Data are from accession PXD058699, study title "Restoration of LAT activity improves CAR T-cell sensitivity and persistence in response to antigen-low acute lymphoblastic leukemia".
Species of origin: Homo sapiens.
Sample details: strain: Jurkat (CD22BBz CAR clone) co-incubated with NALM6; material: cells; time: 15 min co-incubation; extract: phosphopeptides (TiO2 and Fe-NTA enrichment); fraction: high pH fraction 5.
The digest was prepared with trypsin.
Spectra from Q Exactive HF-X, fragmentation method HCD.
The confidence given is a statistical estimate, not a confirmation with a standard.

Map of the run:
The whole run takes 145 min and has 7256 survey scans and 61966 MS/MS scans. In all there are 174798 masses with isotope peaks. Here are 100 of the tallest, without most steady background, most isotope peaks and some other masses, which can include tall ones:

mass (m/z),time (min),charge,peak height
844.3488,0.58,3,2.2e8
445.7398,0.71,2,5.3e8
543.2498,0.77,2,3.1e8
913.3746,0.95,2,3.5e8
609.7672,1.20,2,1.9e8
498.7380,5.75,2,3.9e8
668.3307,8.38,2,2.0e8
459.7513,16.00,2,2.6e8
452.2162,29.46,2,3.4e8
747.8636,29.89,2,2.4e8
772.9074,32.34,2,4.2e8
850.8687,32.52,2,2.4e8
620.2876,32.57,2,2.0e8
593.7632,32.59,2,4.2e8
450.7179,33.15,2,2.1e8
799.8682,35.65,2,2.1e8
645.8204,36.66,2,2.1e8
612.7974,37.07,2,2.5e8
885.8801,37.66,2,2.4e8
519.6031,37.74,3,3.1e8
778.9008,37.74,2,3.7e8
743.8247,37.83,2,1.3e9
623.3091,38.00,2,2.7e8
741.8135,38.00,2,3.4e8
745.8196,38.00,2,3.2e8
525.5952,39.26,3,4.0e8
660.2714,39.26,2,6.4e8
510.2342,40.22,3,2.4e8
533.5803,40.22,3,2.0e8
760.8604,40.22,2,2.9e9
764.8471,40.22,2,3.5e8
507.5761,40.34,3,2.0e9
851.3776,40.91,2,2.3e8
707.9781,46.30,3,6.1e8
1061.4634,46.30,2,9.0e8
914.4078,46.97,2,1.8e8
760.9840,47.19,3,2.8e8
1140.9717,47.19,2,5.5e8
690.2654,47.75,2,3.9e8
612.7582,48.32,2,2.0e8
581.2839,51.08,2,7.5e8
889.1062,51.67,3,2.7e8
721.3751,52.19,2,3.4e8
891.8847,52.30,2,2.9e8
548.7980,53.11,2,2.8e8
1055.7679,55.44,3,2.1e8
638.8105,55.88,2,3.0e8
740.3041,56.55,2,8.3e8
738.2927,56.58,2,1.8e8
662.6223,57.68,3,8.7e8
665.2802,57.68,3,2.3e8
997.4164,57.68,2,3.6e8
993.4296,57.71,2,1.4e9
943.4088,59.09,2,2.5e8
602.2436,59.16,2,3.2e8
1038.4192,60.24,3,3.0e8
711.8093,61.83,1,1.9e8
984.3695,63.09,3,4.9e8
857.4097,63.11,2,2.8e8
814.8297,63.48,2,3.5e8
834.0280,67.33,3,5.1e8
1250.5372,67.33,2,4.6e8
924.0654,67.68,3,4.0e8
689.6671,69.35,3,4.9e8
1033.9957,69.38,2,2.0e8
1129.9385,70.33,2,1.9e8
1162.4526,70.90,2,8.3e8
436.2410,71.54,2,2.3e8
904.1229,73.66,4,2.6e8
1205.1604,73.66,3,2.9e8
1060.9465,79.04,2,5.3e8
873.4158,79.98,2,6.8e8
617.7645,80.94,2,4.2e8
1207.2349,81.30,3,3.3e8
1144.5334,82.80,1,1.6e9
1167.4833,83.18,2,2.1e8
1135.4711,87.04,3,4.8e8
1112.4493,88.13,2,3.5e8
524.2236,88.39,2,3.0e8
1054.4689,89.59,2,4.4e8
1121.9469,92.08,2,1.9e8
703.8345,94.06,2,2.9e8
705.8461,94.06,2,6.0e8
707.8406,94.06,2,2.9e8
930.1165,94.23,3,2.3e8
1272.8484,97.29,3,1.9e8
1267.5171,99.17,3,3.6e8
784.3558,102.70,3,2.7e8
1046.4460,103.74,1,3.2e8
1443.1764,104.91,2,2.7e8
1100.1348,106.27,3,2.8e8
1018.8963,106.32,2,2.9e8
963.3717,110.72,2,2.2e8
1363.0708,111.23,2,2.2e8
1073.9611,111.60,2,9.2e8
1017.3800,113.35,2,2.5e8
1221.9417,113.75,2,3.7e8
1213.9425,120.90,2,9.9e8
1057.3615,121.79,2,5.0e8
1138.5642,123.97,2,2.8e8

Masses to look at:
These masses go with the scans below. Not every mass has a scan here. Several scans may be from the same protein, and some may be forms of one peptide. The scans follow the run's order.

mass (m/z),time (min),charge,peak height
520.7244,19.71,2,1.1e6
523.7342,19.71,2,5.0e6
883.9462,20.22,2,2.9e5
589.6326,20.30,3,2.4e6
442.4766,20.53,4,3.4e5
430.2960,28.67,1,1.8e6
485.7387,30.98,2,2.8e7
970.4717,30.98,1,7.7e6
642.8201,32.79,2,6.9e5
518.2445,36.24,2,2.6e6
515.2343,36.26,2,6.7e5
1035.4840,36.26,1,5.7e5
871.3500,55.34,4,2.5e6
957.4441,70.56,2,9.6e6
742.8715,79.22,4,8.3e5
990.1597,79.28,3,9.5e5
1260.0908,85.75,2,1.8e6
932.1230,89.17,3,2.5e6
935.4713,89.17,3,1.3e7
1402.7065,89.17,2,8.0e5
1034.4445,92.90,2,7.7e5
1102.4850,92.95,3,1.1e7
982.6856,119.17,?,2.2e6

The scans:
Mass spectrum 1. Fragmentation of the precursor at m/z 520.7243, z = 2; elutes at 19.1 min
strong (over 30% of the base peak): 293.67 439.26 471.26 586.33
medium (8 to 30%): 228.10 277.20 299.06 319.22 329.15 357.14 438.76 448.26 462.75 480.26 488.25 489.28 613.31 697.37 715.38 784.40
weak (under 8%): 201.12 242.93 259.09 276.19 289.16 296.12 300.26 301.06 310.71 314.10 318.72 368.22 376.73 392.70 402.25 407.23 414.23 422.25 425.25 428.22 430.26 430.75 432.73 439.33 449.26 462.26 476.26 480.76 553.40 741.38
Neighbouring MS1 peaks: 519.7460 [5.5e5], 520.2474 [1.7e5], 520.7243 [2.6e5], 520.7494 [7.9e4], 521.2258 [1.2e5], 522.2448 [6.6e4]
First choice: SAS(ph)EPSLNR, probability 0.98
From: Serine/threonine-protein kinase B-raf (BRAF, P15056)
Labelled peaks: 201.12: int. SL; 228.10: b3-H3PO4; 289.16: y2; 293.67: y5 2+; 357.14: b4-H3PO4; 392.70: y7-H3PO4 2+; 402.25: y3; 428.22: y8-H3PO4 2+; 489.28: y4; 586.33: y5; 697.37: y6-H2O; 715.38: y6; 784.40: y7-H3PO4

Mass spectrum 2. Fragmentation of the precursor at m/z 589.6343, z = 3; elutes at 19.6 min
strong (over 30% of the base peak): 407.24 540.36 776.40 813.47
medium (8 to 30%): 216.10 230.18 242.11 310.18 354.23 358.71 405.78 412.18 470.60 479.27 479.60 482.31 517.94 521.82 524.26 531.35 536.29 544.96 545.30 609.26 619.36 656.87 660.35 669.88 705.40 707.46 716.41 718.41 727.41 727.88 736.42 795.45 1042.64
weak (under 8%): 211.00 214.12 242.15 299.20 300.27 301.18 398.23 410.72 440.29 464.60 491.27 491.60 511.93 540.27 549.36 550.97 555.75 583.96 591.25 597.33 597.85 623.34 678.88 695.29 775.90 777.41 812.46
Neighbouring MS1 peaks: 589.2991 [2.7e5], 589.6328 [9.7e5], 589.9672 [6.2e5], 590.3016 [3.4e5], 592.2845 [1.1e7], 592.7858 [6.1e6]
First choice: QSPGSTS(ph)PK(+4)PPHTLSR(+6), probability 0.65; alternatively QSPGS(ph)TSPK(+4)PPHTLSR(+6), probability 0.15; alternatively QSPGST(ph)SPK(+4)PPHTLSR(+6), probability 0.10
From: Ribosomal RNA-processing protein 8 (RRP8, O43159)
Labelled peaks (top candidate): 216.10: b2; 230.18: int. PK(+4); 242.11: int. SPG; 301.18: y5-H2O 2+; 310.18: y5 2+; 358.71: y6 2+; 398.23: y7-H2O 2+; 407.24: y7 2+; 482.31: y4; 517.94: y14 3+; 521.82: y9 2+; 583.96: p-NH3 3+; 619.36: y5; 678.88: y13-H3PO4 2+; 716.41: y6; 727.41: y14-H3PO4 2+; 727.88: y13 2+; 776.40: y14 2+; 795.45: y7-H2O; 813.47: y7; 1042.64: y9

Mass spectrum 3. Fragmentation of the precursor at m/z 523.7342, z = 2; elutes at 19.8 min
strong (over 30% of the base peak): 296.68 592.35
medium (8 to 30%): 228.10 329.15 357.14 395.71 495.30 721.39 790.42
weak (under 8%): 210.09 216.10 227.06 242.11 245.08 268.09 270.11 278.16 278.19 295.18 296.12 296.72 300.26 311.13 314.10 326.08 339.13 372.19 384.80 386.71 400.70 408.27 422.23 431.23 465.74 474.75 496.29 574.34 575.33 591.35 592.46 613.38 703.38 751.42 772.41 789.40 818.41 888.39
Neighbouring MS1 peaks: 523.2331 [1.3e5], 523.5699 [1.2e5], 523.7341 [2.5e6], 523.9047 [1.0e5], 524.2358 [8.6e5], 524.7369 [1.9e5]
Against scan 1, this peptide measures about 6.02 Da heavier. Moved by the same mass, divided by the ion's charge: scan 1's y2 to 295.18, y3 to 408.27, y4 to 495.30, y5 to 592.35, y5 2+ to 296.68.
First choice: SAS(ph)EPSLNR(+6), probability 0.99
From: Serine/threonine-protein kinase B-raf (BRAF, P15056)
Labelled peaks: 228.10: b3-H3PO4; 278.16: y2-NH3; 295.18: y2; 296.68: y5 2+; 326.08: b3; 357.14: b4-H3PO4; 395.71: y7-H3PO4 2+; 408.27: y3; 431.23: y8-H3PO4 2+; 474.75: p-H3PO4 2+; 495.30: y4; 574.34: y5-H2O; 575.33: y5-NH3; 592.35: y5; 703.38: y6-H2O; 721.39: y6; 790.42: y7-H3PO4; 888.39: y7

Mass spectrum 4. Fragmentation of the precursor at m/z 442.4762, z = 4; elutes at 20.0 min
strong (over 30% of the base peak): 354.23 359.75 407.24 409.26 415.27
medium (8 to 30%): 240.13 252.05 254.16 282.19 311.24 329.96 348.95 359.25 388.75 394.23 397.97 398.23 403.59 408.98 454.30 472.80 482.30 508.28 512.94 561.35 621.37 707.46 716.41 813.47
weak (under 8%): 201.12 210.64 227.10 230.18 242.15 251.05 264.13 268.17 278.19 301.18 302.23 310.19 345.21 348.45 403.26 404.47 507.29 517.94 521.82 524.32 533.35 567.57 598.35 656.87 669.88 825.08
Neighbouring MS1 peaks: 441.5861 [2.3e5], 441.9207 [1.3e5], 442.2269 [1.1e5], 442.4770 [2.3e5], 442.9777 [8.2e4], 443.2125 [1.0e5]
First choice: QS(ph)PGSTSPK(+4)PPHTLSR(+6), probability 0.45; alternatively QSPGSTS(ph)PK(+4)PPHTLSR(+6), probability 0.20; alternatively QSPGS(ph)TSPK(+4)PPHTLSR(+6), probability 0.10
From: Ribosomal RNA-processing protein 8 (RRP8, O43159), if the peptide is right
Labelled peaks (top candidate): 268.17: y2; 301.18: y5-H2O 2+; 310.19: y5 2+; 398.23: y7-H2O 2+; 407.24: y7 2+; 482.30: y4; 521.82: y9 2+; 716.41: y6; 813.47: y7

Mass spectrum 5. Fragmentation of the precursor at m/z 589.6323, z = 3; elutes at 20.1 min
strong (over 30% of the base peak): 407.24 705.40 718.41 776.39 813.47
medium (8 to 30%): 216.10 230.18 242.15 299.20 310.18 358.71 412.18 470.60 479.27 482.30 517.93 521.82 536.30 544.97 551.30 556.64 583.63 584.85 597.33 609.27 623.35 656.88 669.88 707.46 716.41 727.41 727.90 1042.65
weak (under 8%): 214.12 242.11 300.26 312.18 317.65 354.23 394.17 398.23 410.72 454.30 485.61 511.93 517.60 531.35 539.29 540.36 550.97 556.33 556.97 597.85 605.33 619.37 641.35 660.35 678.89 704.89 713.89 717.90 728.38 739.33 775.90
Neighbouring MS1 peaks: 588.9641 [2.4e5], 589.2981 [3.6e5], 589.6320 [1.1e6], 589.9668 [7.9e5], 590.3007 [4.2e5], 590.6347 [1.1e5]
First choice: QSPGSTS(ph)PK(+4)PPHTLSR(+6), probability 0.95
From: Ribosomal RNA-processing protein 8 (RRP8, O43159)
Labelled peaks: 216.10: b2; 230.18: int. PK(+4); 242.11: int. SPG; 310.18: y5 2+; 358.71: y6 2+; 398.23: y7-H2O 2+; 407.24: y7 2+; 482.30: y4; 517.93: y14 3+; 521.82: y9 2+; 556.97: p-H3PO4 3+; 583.63: p-H2O 3+; 619.37: y5; 678.89: y13-H3PO4 2+; 716.41: y6; 727.41: y14-H3PO4 2+; 776.39: y14 2+; 813.47: y7; 1042.65: y9

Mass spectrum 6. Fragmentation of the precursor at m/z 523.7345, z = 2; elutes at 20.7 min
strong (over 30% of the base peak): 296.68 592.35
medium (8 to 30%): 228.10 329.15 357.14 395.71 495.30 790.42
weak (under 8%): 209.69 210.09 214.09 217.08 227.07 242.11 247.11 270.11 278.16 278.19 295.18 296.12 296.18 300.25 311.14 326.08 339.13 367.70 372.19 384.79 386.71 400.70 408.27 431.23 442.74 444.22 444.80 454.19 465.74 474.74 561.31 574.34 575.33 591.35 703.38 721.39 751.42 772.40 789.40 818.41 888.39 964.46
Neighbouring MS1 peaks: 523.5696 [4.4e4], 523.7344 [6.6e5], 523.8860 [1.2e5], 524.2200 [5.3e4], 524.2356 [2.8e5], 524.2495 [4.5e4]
Same precursor as scan 3. Recurring here: scan 3's b3, y2, y3, y4, y5, y5 2+, y6 and y7.
First choice: SAS(ph)EPSLNR(+6), probability 0.99
From: Serine/threonine-protein kinase B-raf (BRAF, P15056)
Labelled peaks: 228.10: b3-H3PO4; 278.16: y2-NH3; 295.18: y2; 296.68: y5 2+; 326.08: b3; 357.14: b4-H3PO4; 395.71: y7-H3PO4 2+; 408.27: y3; 431.23: y8-H3PO4 2+; 454.19: b5-H3PO4; 474.74: p-H3PO4 2+; 495.30: y4; 574.34: y5-H2O; 575.33: y5-NH3; 592.35: y5; 703.38: y6-H2O; 721.39: y6; 790.42: y7-H3PO4; 888.39: y7

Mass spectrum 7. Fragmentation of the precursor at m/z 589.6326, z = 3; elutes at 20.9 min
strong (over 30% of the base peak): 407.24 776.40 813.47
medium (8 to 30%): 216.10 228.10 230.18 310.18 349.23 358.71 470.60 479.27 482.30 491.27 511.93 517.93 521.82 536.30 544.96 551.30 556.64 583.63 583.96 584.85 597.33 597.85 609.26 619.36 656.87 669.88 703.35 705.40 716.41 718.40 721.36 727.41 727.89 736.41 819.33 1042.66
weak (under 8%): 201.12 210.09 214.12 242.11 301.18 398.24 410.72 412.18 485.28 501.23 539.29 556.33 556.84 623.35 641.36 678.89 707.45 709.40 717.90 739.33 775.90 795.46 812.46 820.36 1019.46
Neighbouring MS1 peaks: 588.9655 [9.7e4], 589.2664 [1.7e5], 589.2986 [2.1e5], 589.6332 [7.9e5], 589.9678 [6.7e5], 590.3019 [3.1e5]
Same precursor as scan 5. Recurring here: that scan's y5 2+, y6, y6 2+, y7, y7 2+, y9 2+, y14 2+ and y14 3+.
First choice: QSPGSTS(ph)PK(+4)PPHTLSR(+6), probability 0.90
From: Ribosomal RNA-processing protein 8 (RRP8, O43159)
Labelled peaks: 201.12: int. LS; 216.10: b2; 230.18: int. PK(+4); 242.11: int. SPG; 301.18: y5-H2O 2+; 310.18: y5 2+; 358.71: y6 2+; 398.24: y7-H2O 2+; 407.24: y7 2+; 482.30: y4; 517.93: y14 3+; 521.82: y9 2+; 556.33: y10-H3PO4 2+; 556.84: y10-H3PO4 2+ isotope; 583.63: p-H2O 3+; 583.96: p-NH3 3+; 619.36: y5; 678.89: y13-H3PO4 2+; 716.41: y6; 727.41: y14-H3PO4 2+; 776.40: y14 2+; 795.46: y7-H2O; 813.47: y7

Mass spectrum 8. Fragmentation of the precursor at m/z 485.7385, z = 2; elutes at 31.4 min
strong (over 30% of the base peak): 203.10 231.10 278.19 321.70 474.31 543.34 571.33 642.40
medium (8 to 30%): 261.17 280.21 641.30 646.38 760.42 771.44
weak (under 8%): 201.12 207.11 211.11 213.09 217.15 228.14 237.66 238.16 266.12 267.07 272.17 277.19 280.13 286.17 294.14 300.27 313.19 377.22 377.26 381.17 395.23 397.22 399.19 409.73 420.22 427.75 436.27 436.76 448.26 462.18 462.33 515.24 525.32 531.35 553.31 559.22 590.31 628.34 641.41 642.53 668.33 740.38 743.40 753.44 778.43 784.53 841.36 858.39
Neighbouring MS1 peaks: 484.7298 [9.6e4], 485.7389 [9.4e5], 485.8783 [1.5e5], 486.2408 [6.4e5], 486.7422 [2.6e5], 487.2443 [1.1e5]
First choice: TEVS(ph)PVPR(+6), probability 0.99
From: Ribosomal RNA-processing protein 8 (RRP8, O43159)
Labelled peaks: 203.10: a2; 213.09: b2-H2O; 231.10: b2; 237.66: y4 2+; 261.17: y2-NH3; 267.07: int. VS(ph); 272.17: y5-H3PO4 2+; 278.19: y2; 321.70: y6-H3PO4 2+; 377.26: y3; 399.19: b4-H3PO4; 474.31: y4; 543.34: y5-H3PO4; 642.40: y6-H3PO4; 740.38: y6; 771.44: y7-H3PO4

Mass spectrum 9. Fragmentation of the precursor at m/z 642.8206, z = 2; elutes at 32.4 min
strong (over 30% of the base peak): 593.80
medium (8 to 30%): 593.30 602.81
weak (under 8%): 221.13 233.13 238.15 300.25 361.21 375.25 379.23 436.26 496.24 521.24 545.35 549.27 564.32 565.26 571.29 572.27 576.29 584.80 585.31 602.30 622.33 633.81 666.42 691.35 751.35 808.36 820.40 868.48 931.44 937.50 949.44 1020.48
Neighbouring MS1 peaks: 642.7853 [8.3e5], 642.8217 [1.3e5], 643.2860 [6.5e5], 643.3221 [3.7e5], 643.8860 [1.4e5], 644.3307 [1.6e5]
First choice: SR(+6)S(ph)SDIVSSVR(+6), probability 0.65; alternatively S(ph)R(+6)SSDIVSSVR(+6), probability 0.10; alternatively SR(+6)SS(ph)DIVSSVR(+6), probability 0.10
From: GTPase-activating protein and VPS9 domain-containing protein 1 (GAPVD1, Q14C86)
Labelled peaks (top candidate): 233.13: b2-NH3; 436.26: y4-H2O; 521.24: b5-H3PO4; 633.81: p-H2O 2+; 666.42: y6; 868.48: y8; 937.50: y9-H3PO4

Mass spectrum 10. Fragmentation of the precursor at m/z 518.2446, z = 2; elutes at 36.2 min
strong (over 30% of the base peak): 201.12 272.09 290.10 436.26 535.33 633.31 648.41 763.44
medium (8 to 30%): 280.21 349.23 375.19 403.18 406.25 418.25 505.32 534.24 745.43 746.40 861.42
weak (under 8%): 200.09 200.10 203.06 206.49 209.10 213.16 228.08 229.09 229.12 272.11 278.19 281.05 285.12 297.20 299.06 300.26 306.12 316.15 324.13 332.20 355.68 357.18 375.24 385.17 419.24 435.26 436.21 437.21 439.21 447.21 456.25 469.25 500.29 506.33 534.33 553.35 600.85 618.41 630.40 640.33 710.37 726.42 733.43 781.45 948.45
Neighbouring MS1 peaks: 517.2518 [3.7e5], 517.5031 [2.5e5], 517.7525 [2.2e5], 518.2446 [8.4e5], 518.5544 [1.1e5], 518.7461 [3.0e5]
First choice: SSDIVSS(ph)VR(+6), probability 0.99
From: GTPase-activating protein and VPS9 domain-containing protein 1 (GAPVD1, Q14C86)
Labelled peaks: 201.12: int. DI-CO; 203.06: int. SD; 213.16: int. IV; 229.12: int. DI; 272.09: b3-H2O; 280.21: y2; 290.10: b3; 316.15: int. SDI; 349.23: y3-H3PO4; 375.19: a4; 385.17: b4-H2O; 403.18: b4; 436.26: y4-H3PO4; 447.21: y3; 469.25: p-H3PO4 2+; 534.24: y4; 535.33: y5-H3PO4; 633.31: y5; 648.41: y6-H3PO4; 746.40: y6; 763.44: y7-H3PO4; 861.42: y7; 948.45: y8

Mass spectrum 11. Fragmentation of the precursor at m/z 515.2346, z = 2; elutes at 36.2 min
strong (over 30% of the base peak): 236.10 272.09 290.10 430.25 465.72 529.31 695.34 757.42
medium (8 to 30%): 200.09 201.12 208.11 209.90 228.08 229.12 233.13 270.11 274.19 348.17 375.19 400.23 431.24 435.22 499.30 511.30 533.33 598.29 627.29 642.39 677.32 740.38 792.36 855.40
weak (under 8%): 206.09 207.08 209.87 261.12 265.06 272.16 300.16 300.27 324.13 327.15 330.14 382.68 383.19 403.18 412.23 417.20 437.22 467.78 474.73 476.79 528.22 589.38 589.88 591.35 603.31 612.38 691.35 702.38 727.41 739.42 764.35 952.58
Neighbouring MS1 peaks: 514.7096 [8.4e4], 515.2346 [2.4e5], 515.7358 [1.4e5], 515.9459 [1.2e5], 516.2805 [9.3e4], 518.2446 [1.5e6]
Relative to scan 10, this peptide measures about 6.02 Da lighter. Recurring here: that scan's b3 and b4. Shifted by that mass: scan 10's y2 to 274.19, y4 to 528.22, y5 to 627.29, y7 to 855.40.
First choice: SSDIVSS(ph)VR, probability 0.75; alternatively SSDIVS(ph)SVR, probability 0.25
From: GTPase-activating protein and VPS9 domain-containing protein 1 (GAPVD1, Q14C86)
Labelled peaks (top candidate): 272.09: b3-H2O; 274.19: y2; 290.10: b3; 375.19: a4; 403.18: b4; 430.25: y4-H3PO4; 528.22: y4; 529.31: y5-H3PO4; 627.29: y5; 642.39: y6-H3PO4; 757.42: y7-H3PO4; 855.40: y7

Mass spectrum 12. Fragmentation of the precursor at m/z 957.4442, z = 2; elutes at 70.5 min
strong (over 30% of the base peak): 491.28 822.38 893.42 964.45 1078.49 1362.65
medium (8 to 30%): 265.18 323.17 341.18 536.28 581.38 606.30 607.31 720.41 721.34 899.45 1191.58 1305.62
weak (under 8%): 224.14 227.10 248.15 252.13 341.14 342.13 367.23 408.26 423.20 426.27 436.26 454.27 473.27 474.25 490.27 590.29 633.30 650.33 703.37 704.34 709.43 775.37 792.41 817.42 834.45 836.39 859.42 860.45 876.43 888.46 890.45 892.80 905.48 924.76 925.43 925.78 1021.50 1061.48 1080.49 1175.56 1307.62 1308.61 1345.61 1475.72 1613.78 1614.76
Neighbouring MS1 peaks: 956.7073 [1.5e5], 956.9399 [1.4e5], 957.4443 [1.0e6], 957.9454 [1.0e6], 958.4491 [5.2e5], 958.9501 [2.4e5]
First choice: LAS(ph)SLGNLNAATDDPENK(+4), probability 0.60; alternatively LASS(ph)LGNLNAATDDPENK(+4), probability 0.40
From: Dual specificity protein phosphatase CDC14A (CDC14A, Q9UNH5)
Labelled peaks (top candidate): 227.10: int. PE; 248.15: y2-NH3; 265.18: y2; 341.14: int. PEN; 341.18: b4-H3PO4; 342.13: int. DPE; 454.27: b5-H3PO4; 473.27: y4-H2O; 474.25: y4-NH3; 491.28: y4; 606.30: y5; 822.38: y7; 836.39: b8; 893.42: y8; 964.45: y9; 1061.48: y10-NH3; 1078.49: y10; 1191.58: y11; 1305.62: y12; 1345.61: y13-NH3; 1362.65: y13; 1475.72: y14

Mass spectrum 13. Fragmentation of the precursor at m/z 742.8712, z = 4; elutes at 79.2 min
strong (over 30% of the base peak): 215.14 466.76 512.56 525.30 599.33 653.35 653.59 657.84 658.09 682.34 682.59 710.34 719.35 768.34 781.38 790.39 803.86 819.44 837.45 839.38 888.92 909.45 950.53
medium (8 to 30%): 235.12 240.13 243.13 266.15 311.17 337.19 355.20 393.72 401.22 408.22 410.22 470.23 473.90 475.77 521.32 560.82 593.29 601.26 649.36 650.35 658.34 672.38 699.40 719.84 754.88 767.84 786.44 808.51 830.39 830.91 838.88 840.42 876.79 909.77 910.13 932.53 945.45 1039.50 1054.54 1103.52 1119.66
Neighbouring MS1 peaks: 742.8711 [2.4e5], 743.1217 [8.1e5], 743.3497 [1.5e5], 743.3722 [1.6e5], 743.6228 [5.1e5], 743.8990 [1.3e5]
First choice: ELPPAAAIGATSLVAAPHSSSSS(ph)PSK(+4)DSSR(+6), probability 0.20; alternatively ELPPAAAIGATSLVAAPHS(ph)SSSSPSK(+4)DSSR(+6), probability 0.20; alternatively ELPPAAAIGATSLVAAPHSS(ph)SSSPSK(+4)DSSR(+6), probability 0.20; alternatively ELPPAAAIGATSLVAAPHSSS(ph)SSPSK(+4)DSSR(+6), probability 0.15
From: GTPase-activating protein and VPS9 domain-containing protein 1 (GAPVD1, Q14C86), if the peptide is right
Labelled peaks (top candidate): 215.14: a2; 240.13: int. PAA; 243.13: b2; 266.15: int. PPA; 311.17: int. PAAA; 337.19: y3-H2O; 355.20: y3; 393.72: y7 2+; 408.22: int. PPAAA; 470.23: y4; 512.56: y14 3+; 650.35: b7; 682.34: y28 4+; 682.59: y28 4+ isotope; 719.35: y14-H3PO4 2+; 754.88: y15-H3PO4 2+; 768.34: y14 2+; 786.44: y7; 790.39: y16-H3PO4 2+; 803.86: y15 2+; 830.39: y16-H2O 2+; 839.38: y16 2+; 888.92: y17 2+; 909.45: y28 3+; 945.45: y18 2+; 1039.50: y20 2+; 1054.54: y22-H3PO4 2+; 1103.52: y22 2+

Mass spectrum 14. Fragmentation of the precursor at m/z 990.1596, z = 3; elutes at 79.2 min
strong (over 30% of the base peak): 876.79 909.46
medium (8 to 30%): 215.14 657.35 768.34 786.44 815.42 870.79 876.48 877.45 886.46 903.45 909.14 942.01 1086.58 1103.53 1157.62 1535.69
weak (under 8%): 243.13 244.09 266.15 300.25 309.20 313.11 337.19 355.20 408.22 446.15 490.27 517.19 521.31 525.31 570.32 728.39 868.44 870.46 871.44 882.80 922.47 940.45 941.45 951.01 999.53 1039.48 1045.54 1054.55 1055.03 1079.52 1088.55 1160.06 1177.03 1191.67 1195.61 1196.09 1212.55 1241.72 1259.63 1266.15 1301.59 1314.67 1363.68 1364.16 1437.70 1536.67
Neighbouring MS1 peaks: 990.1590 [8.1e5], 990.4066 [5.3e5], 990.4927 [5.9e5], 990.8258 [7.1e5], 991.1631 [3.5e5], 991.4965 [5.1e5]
First choice: ELPPAAAIGATSLVAAPHSSSSS(ph)PSK(+4)DSSR(+6), probability 0.40; alternatively ELPPAAAIGATSLVAAPHSSS(ph)SSPSK(+4)DSSR(+6), probability 0.10; alternatively ELPPAAAIGATSLVAAPHSSSS(ph)SPSK(+4)DSSR(+6), probability 0.10; alternatively ELPPAAAIGATSLVAAPHSS(ph)SSSPSK(+4)DSSR(+6), probability 0.10
From: GTPase-activating protein and VPS9 domain-containing protein 1 (GAPVD1, Q14C86), if the peptide is right
Labelled peaks (top candidate): 215.14: a2; 243.13: b2; 266.15: int. PPA; 337.19: y3-H2O; 355.20: y3; 408.22: int. PPAAA; 490.27: b5-H2O; 521.31: int. PPAAAI; 768.34: y14 2+; 786.44: y7; 909.46: y28 3+; 999.53: b22-H2O 2+; 1039.48: y20 2+; 1054.55: y22-H3PO4 2+; 1103.53: y22 2+; 1160.06: y23 2+; 1195.61: y24 2+; 1266.15: y27-H3PO4 2+; 1301.59: y12; 1314.67: y28-H3PO4 2+; 1363.68: y28 2+; 1437.70: y14-H3PO4; 1535.69: y14

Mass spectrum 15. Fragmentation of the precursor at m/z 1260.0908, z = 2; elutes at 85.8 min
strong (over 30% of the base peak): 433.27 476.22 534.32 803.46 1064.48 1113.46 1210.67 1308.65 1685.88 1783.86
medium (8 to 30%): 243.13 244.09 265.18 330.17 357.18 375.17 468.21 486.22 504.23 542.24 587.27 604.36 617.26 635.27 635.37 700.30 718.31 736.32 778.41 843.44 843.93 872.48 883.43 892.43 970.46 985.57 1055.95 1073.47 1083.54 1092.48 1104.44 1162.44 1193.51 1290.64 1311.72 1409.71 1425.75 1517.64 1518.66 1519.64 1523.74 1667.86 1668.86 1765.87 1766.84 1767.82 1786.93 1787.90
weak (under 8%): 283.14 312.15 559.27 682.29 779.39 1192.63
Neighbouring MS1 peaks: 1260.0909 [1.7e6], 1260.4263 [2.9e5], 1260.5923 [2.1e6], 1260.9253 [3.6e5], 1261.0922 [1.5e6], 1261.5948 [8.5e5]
First choice: SSSLEMTPYNTPQLS(ph)PATTPANK(+4), probability 0.99
From: GTPase-activating protein and VPS9 domain-containing protein 1 (GAPVD1, Q14C86)
Labelled peaks: 243.13: int. LE; 244.09: b3-H2O; 265.18: y2; 283.14: int. PAN; 312.15: int. SLE-H2O; 330.17: int. SLE; 357.18: b4-H2O; 375.17: int. PYN; 433.27: y4; 476.22: int. TPYN; 486.22: b5-H2O; 504.23: b5; 534.32: y5; 617.26: b6-H2O; 635.27: b6; 635.37: y6; 718.31: b7-H2O; 736.32: b7; 803.46: y8; 843.44: y16-H3PO4 2+; 872.48: y9-H3PO4; 883.43: y16-H2O 2+; 892.43: y16 2+; 970.46: y9; 985.57: y10-H3PO4; 1064.48: y19-NH3 2+; 1083.54: y10; 1092.48: b10-H2O; 1193.51: b11-H2O; 1210.67: y12-H3PO4; 1290.64: y12-H2O; 1308.65: y12; 1311.72: y13-H3PO4; 1409.71: y13; 1425.75: y14-H3PO4; 1523.74: y14; 1685.88: y16-H3PO4; 1765.87: y16-H2O; 1766.84: y16-NH3; 1783.86: y16; 1786.93: y17-H3PO4

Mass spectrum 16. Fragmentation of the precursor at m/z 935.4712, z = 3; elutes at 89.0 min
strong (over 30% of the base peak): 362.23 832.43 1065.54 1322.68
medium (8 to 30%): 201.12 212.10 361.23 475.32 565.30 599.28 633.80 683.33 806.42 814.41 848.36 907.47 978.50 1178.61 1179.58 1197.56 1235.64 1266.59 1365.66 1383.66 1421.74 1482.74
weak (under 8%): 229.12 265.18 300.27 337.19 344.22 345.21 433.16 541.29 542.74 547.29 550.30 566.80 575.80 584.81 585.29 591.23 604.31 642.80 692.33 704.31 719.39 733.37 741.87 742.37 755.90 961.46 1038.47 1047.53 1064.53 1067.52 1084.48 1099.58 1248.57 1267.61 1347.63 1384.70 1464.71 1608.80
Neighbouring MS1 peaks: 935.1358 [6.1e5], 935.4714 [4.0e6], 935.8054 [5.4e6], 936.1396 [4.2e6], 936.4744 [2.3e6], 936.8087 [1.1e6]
First choice: EVSSR(+6)PST(ph)PGLSVVSGISATSEDIPNK(+4), probability 0.60; alternatively EVSSR(+6)PS(ph)TPGLSVVSGISATSEDIPNK(+4), probability 0.35
From: GTPase-activating protein and VPS9 domain-containing protein 1 (GAPVD1, Q14C86)
Labelled peaks (top candidate): 201.12: a2; 212.10: int. PN; 229.12: b2; 265.18: y2; 337.19: int. SSR(+6); 344.22: y3-H2O; 345.21: y3-NH3; 362.23: y3; 433.16: int. TSED; 475.32: y4; 542.74: b10 2+; 547.29: b5-H2O; 550.30: b11-H3PO4 2+; 565.30: b5; 599.28: b11 2+; 633.80: b12-H2O 2+; 642.80: b12 2+; 683.33: b13-H2O 2+; 692.33: b13 2+; 719.39: y6; 741.87: b14 2+; 742.37: b14 2+ isotope; 806.42: y7; 832.43: b8-H3PO4; 907.47: y8; 978.50: y9; 1047.53: y10-H2O; 1065.54: y10; 1084.48: b10; 1099.58: b11-H3PO4; 1178.61: y11; 1197.56: b11; 1235.64: y12; 1266.59: b12-H2O; 1322.68: y13; 1365.66: b13-H2O; 1383.66: b13; 1421.74: y14; 1464.71: b14-H2O; 1482.74: b14

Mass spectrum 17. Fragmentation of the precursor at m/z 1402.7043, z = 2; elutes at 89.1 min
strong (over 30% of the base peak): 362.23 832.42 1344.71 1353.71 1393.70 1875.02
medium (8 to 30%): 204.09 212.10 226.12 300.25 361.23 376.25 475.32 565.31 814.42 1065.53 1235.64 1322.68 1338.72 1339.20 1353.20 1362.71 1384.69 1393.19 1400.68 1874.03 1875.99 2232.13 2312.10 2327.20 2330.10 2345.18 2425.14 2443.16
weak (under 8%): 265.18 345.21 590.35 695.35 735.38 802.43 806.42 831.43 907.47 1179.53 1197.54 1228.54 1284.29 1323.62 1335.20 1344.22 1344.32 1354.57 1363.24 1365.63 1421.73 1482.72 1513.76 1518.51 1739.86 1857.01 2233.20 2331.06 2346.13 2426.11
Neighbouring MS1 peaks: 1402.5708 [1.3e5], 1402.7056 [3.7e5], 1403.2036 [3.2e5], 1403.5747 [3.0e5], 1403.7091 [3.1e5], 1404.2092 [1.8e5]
First choice: EVSSR(+6)PST(ph)PGLSVVSGISATSEDIPNK(+4), probability 0.70; alternatively EVSSR(+6)PS(ph)TPGLSVVSGISATSEDIPNK(+4), probability 0.25
From: GTPase-activating protein and VPS9 domain-containing protein 1 (GAPVD1, Q14C86)
Labelled peaks (top candidate): 212.10: int. PN; 265.18: y2; 345.21: y3-NH3; 362.23: y3; 475.32: y4; 565.31: b5; 590.35: y5; 806.42: y7; 832.42: b8-H3PO4; 907.47: y8; 1065.53: y10; 1179.53: b11-H2O; 1197.54: b11; 1235.64: y12; 1322.68: y13; 1353.71: p-H3PO4 2+; 1365.63: b13-H2O; 1393.70: p-H2O 2+; 1421.73: y14; 1482.72: b14; 1739.86: b17; 1857.01: y19-H2O; 1875.02: y19; 2232.13: b23-H3PO4; 2312.10: b23-H2O; 2330.10: b23; 2345.18: b24-H3PO4; 2425.14: b24-H2O; 2426.11: b24-NH3; 2443.16: b24

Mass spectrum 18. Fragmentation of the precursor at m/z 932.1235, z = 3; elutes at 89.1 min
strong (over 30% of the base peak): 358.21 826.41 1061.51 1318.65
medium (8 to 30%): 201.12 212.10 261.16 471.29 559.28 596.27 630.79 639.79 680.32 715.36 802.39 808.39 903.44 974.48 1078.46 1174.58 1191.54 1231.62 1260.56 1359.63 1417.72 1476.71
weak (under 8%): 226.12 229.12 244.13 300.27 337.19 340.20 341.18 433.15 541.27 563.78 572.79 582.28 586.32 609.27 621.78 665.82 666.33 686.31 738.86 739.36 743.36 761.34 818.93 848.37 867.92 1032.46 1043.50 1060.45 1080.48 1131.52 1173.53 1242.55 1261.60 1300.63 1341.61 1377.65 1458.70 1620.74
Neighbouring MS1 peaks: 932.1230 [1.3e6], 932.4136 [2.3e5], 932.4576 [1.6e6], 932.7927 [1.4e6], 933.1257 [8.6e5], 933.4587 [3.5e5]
First choice: EVSSRPST(ph)PGLSVVSGISATSEDIPNK, probability 0.85; alternatively EVSSRPS(ph)TPGLSVVSGISATSEDIPNK, probability 0.10
From: GTPase-activating protein and VPS9 domain-containing protein 1 (GAPVD1, Q14C86)
Labelled peaks (top candidate): 201.12: a2; 212.10: int. PN; 229.12: b2; 244.13: y2-NH3; 261.16: y2; 340.20: y3-H2O; 341.18: y3-NH3; 358.21: y3; 433.15: int. TSED; 471.29: y4; 541.27: b5-H2O; 559.28: b5; 586.32: y5; 596.27: b11 2+; 630.79: b12-H2O 2+; 639.79: b12 2+; 680.32: b13-H2O 2+; 715.36: y6; 738.86: b14 2+; 739.36: b14 2+ isotope; 743.36: b7; 802.39: y7; 826.41: b8-H3PO4; 903.44: y8; 974.48: y9; 1043.50: y10-H2O; 1060.45: b10-H2O; 1061.51: y10; 1078.46: b10; 1173.53: b11-H2O; 1174.58: y11; 1191.54: b11; 1231.62: y12; 1260.56: b12-H2O; 1300.63: y13-H2O; 1318.65: y13; 1359.63: b13-H2O; 1377.65: b13; 1417.72: y14; 1458.70: b14-H2O; 1476.71: b14; 1620.74: b16

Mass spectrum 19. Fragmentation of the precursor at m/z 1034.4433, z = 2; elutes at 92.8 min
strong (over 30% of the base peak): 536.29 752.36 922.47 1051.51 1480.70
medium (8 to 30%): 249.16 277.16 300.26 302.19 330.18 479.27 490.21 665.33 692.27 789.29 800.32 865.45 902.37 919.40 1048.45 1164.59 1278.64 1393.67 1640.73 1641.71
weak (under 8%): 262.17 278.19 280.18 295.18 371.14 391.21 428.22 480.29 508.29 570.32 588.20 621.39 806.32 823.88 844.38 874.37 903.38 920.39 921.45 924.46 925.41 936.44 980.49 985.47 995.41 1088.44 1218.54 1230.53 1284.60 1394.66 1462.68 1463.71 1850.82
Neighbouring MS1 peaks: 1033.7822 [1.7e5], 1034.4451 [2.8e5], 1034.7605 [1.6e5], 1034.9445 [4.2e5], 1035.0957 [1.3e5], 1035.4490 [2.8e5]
First choice: FS(ph)LC(cam)SDNLEGISEGPSNR(+6), probability 0.99
From: GTPase-activating protein and VPS9 domain-containing protein 1 (GAPVD1, Q14C86)
Labelled peaks: 295.18: y2; 330.18: b3-H3PO4; 479.27: y4; 490.21: b4-H3PO4; 536.29: y5; 588.20: b4; 665.33: y6; 692.27: b6-H3PO4; 752.36: y7; 806.32: b7-H3PO4; 865.45: y8; 919.40: b8-H3PO4; 922.47: y9; 1048.45: b9-H3PO4; 1051.51: y10; 1164.59: y11; 1218.54: b11-H3PO4; 1278.64: y12; 1393.67: y13; 1462.68: y14-H2O; 1480.70: y14; 1640.73: y15

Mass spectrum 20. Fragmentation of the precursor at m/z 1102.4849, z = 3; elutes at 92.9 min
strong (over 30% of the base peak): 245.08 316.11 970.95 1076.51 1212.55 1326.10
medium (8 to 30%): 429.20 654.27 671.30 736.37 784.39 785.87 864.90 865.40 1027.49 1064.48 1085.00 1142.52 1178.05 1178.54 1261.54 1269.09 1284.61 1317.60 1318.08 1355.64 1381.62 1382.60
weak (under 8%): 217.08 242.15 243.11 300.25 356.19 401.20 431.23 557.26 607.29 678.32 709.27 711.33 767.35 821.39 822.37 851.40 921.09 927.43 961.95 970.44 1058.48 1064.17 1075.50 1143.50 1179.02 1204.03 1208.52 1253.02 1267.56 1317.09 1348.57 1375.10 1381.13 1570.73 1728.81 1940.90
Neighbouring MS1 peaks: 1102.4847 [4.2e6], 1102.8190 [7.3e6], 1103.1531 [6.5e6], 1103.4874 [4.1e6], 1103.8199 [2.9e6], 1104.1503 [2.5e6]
First choice: DEALQNIS(ph)ADDLPDSASQAAHPQDSAFSYR(+6), probability 0.99
From: GTPase-activating protein and VPS9 domain-containing protein 1 (GAPVD1, Q14C86)
Labelled peaks: 217.08: a2; 242.15: int. LQ; 243.11: int. QN; 245.08: b2; 316.11: b3; 356.19: int. LQN; 401.20: a4; 429.20: b4; 431.23: y3; 557.26: b5; 607.29: y10 2+; 654.27: b6-NH3; 671.30: b6; 678.32: y12 2+; 736.37: y6; 767.35: b7-NH3; 784.39: b7; 785.87: y14 2+; 821.39: y15 2+; 851.40: y7; 864.90: y16 2+; 865.40: y16 2+ isotope; 961.95: y18-H2O 2+; 970.95: y18 2+; 1027.49: y19 2+; 1076.51: y9; 1085.00: y20 2+; 1142.52: y21 2+; 1212.55: y23-H3PO4 2+; 1253.02: y23-NH3 2+; 1261.54: y23 2+; 1269.09: y24-H3PO4 2+; 1284.61: y11; 1318.08: y24 2+; 1326.10: y25-H3PO4 2+; 1355.64: y12; 1375.10: y25 2+; 1570.73: y14; 1728.81: y16; 1940.90: y18

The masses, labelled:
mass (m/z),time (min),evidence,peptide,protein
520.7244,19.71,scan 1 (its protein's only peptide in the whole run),SAS(ph)EPSLNR,BRAF (rests on one peptide)
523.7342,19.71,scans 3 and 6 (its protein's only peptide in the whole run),SAS(ph)EPSLNR(+6),BRAF (rests on one peptide)
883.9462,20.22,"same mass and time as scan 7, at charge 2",QSPGSTS(ph)PK(+4)PPHTLSR(+6),RRP8
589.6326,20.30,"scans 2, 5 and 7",QSPGSTS(ph)PK(+4)PPHTLSR(+6),RRP8
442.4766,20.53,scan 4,QS(ph)PGSTSPK(+4)PPHTLSR(+6) (only a guess),"RRP8, if the peptide is right"
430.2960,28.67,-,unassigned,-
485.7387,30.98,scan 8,TEVS(ph)PVPR(+6),RRP8
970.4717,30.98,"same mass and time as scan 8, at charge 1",TEVS(ph)PVPR(+6),RRP8
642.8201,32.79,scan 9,SR(+6)S(ph)SDIVSSVR(+6) (site uncertain),GAPVD1
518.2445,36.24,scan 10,SSDIVSS(ph)VR(+6),GAPVD1
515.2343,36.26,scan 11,SSDIVSS(ph)VR (site uncertain),GAPVD1
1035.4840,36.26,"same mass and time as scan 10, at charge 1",SSDIVSS(ph)VR(+6),GAPVD1
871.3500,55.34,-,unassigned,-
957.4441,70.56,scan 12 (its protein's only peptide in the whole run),LAS(ph)SLGNLNAATDDPENK(+4) (site uncertain),CDC14A (rests on one peptide)
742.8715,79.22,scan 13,ELPPAAAIGATSLVAAPHSSSSS(ph)PSK(+4)DSSR(+6) (only a guess),"GAPVD1, if the peptide is right"
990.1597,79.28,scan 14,ELPPAAAIGATSLVAAPHSSSSS(ph)PSK(+4)DSSR(+6) (only a guess),"GAPVD1, if the peptide is right"
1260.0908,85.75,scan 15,SSSLEMTPYNTPQLS(ph)PATTPANK(+4),GAPVD1
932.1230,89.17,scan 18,EVSSRPST(ph)PGLSVVSGISATSEDIPNK (site uncertain),GAPVD1
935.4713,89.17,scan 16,EVSSR(+6)PST(ph)PGLSVVSGISATSEDIPNK(+4) (site uncertain),GAPVD1
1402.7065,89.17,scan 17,EVSSR(+6)PST(ph)PGLSVVSGISATSEDIPNK(+4) (site uncertain),GAPVD1
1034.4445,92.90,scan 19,FS(ph)LC(cam)SDNLEGISEGPSNR(+6),GAPVD1
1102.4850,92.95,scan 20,DEALQNIS(ph)ADDLPDSASQAAHPQDSAFSYR(+6),GAPVD1
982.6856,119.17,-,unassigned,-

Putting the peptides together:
- Scans 2, 5, 7 and 8: 2 peptides of Ribosomal RNA-processing protein 8 (RRP8, O43159). These scans cover residues 170-185 and 220-227 of its 456 residues. Scan 4 may belong here too.
- Scans 9, 10, 11, 15, 16, 17, 18, 19 and 20: 6 peptides of GTPase-activating protein and VPS9 domain-containing protein 1 (GAPVD1, Q14C86). These scans cover residues 452-474, 565-582, 755-781, 900-910 and 1089-1118 of its 1478 residues. Scans 13 and 14 may belong here too.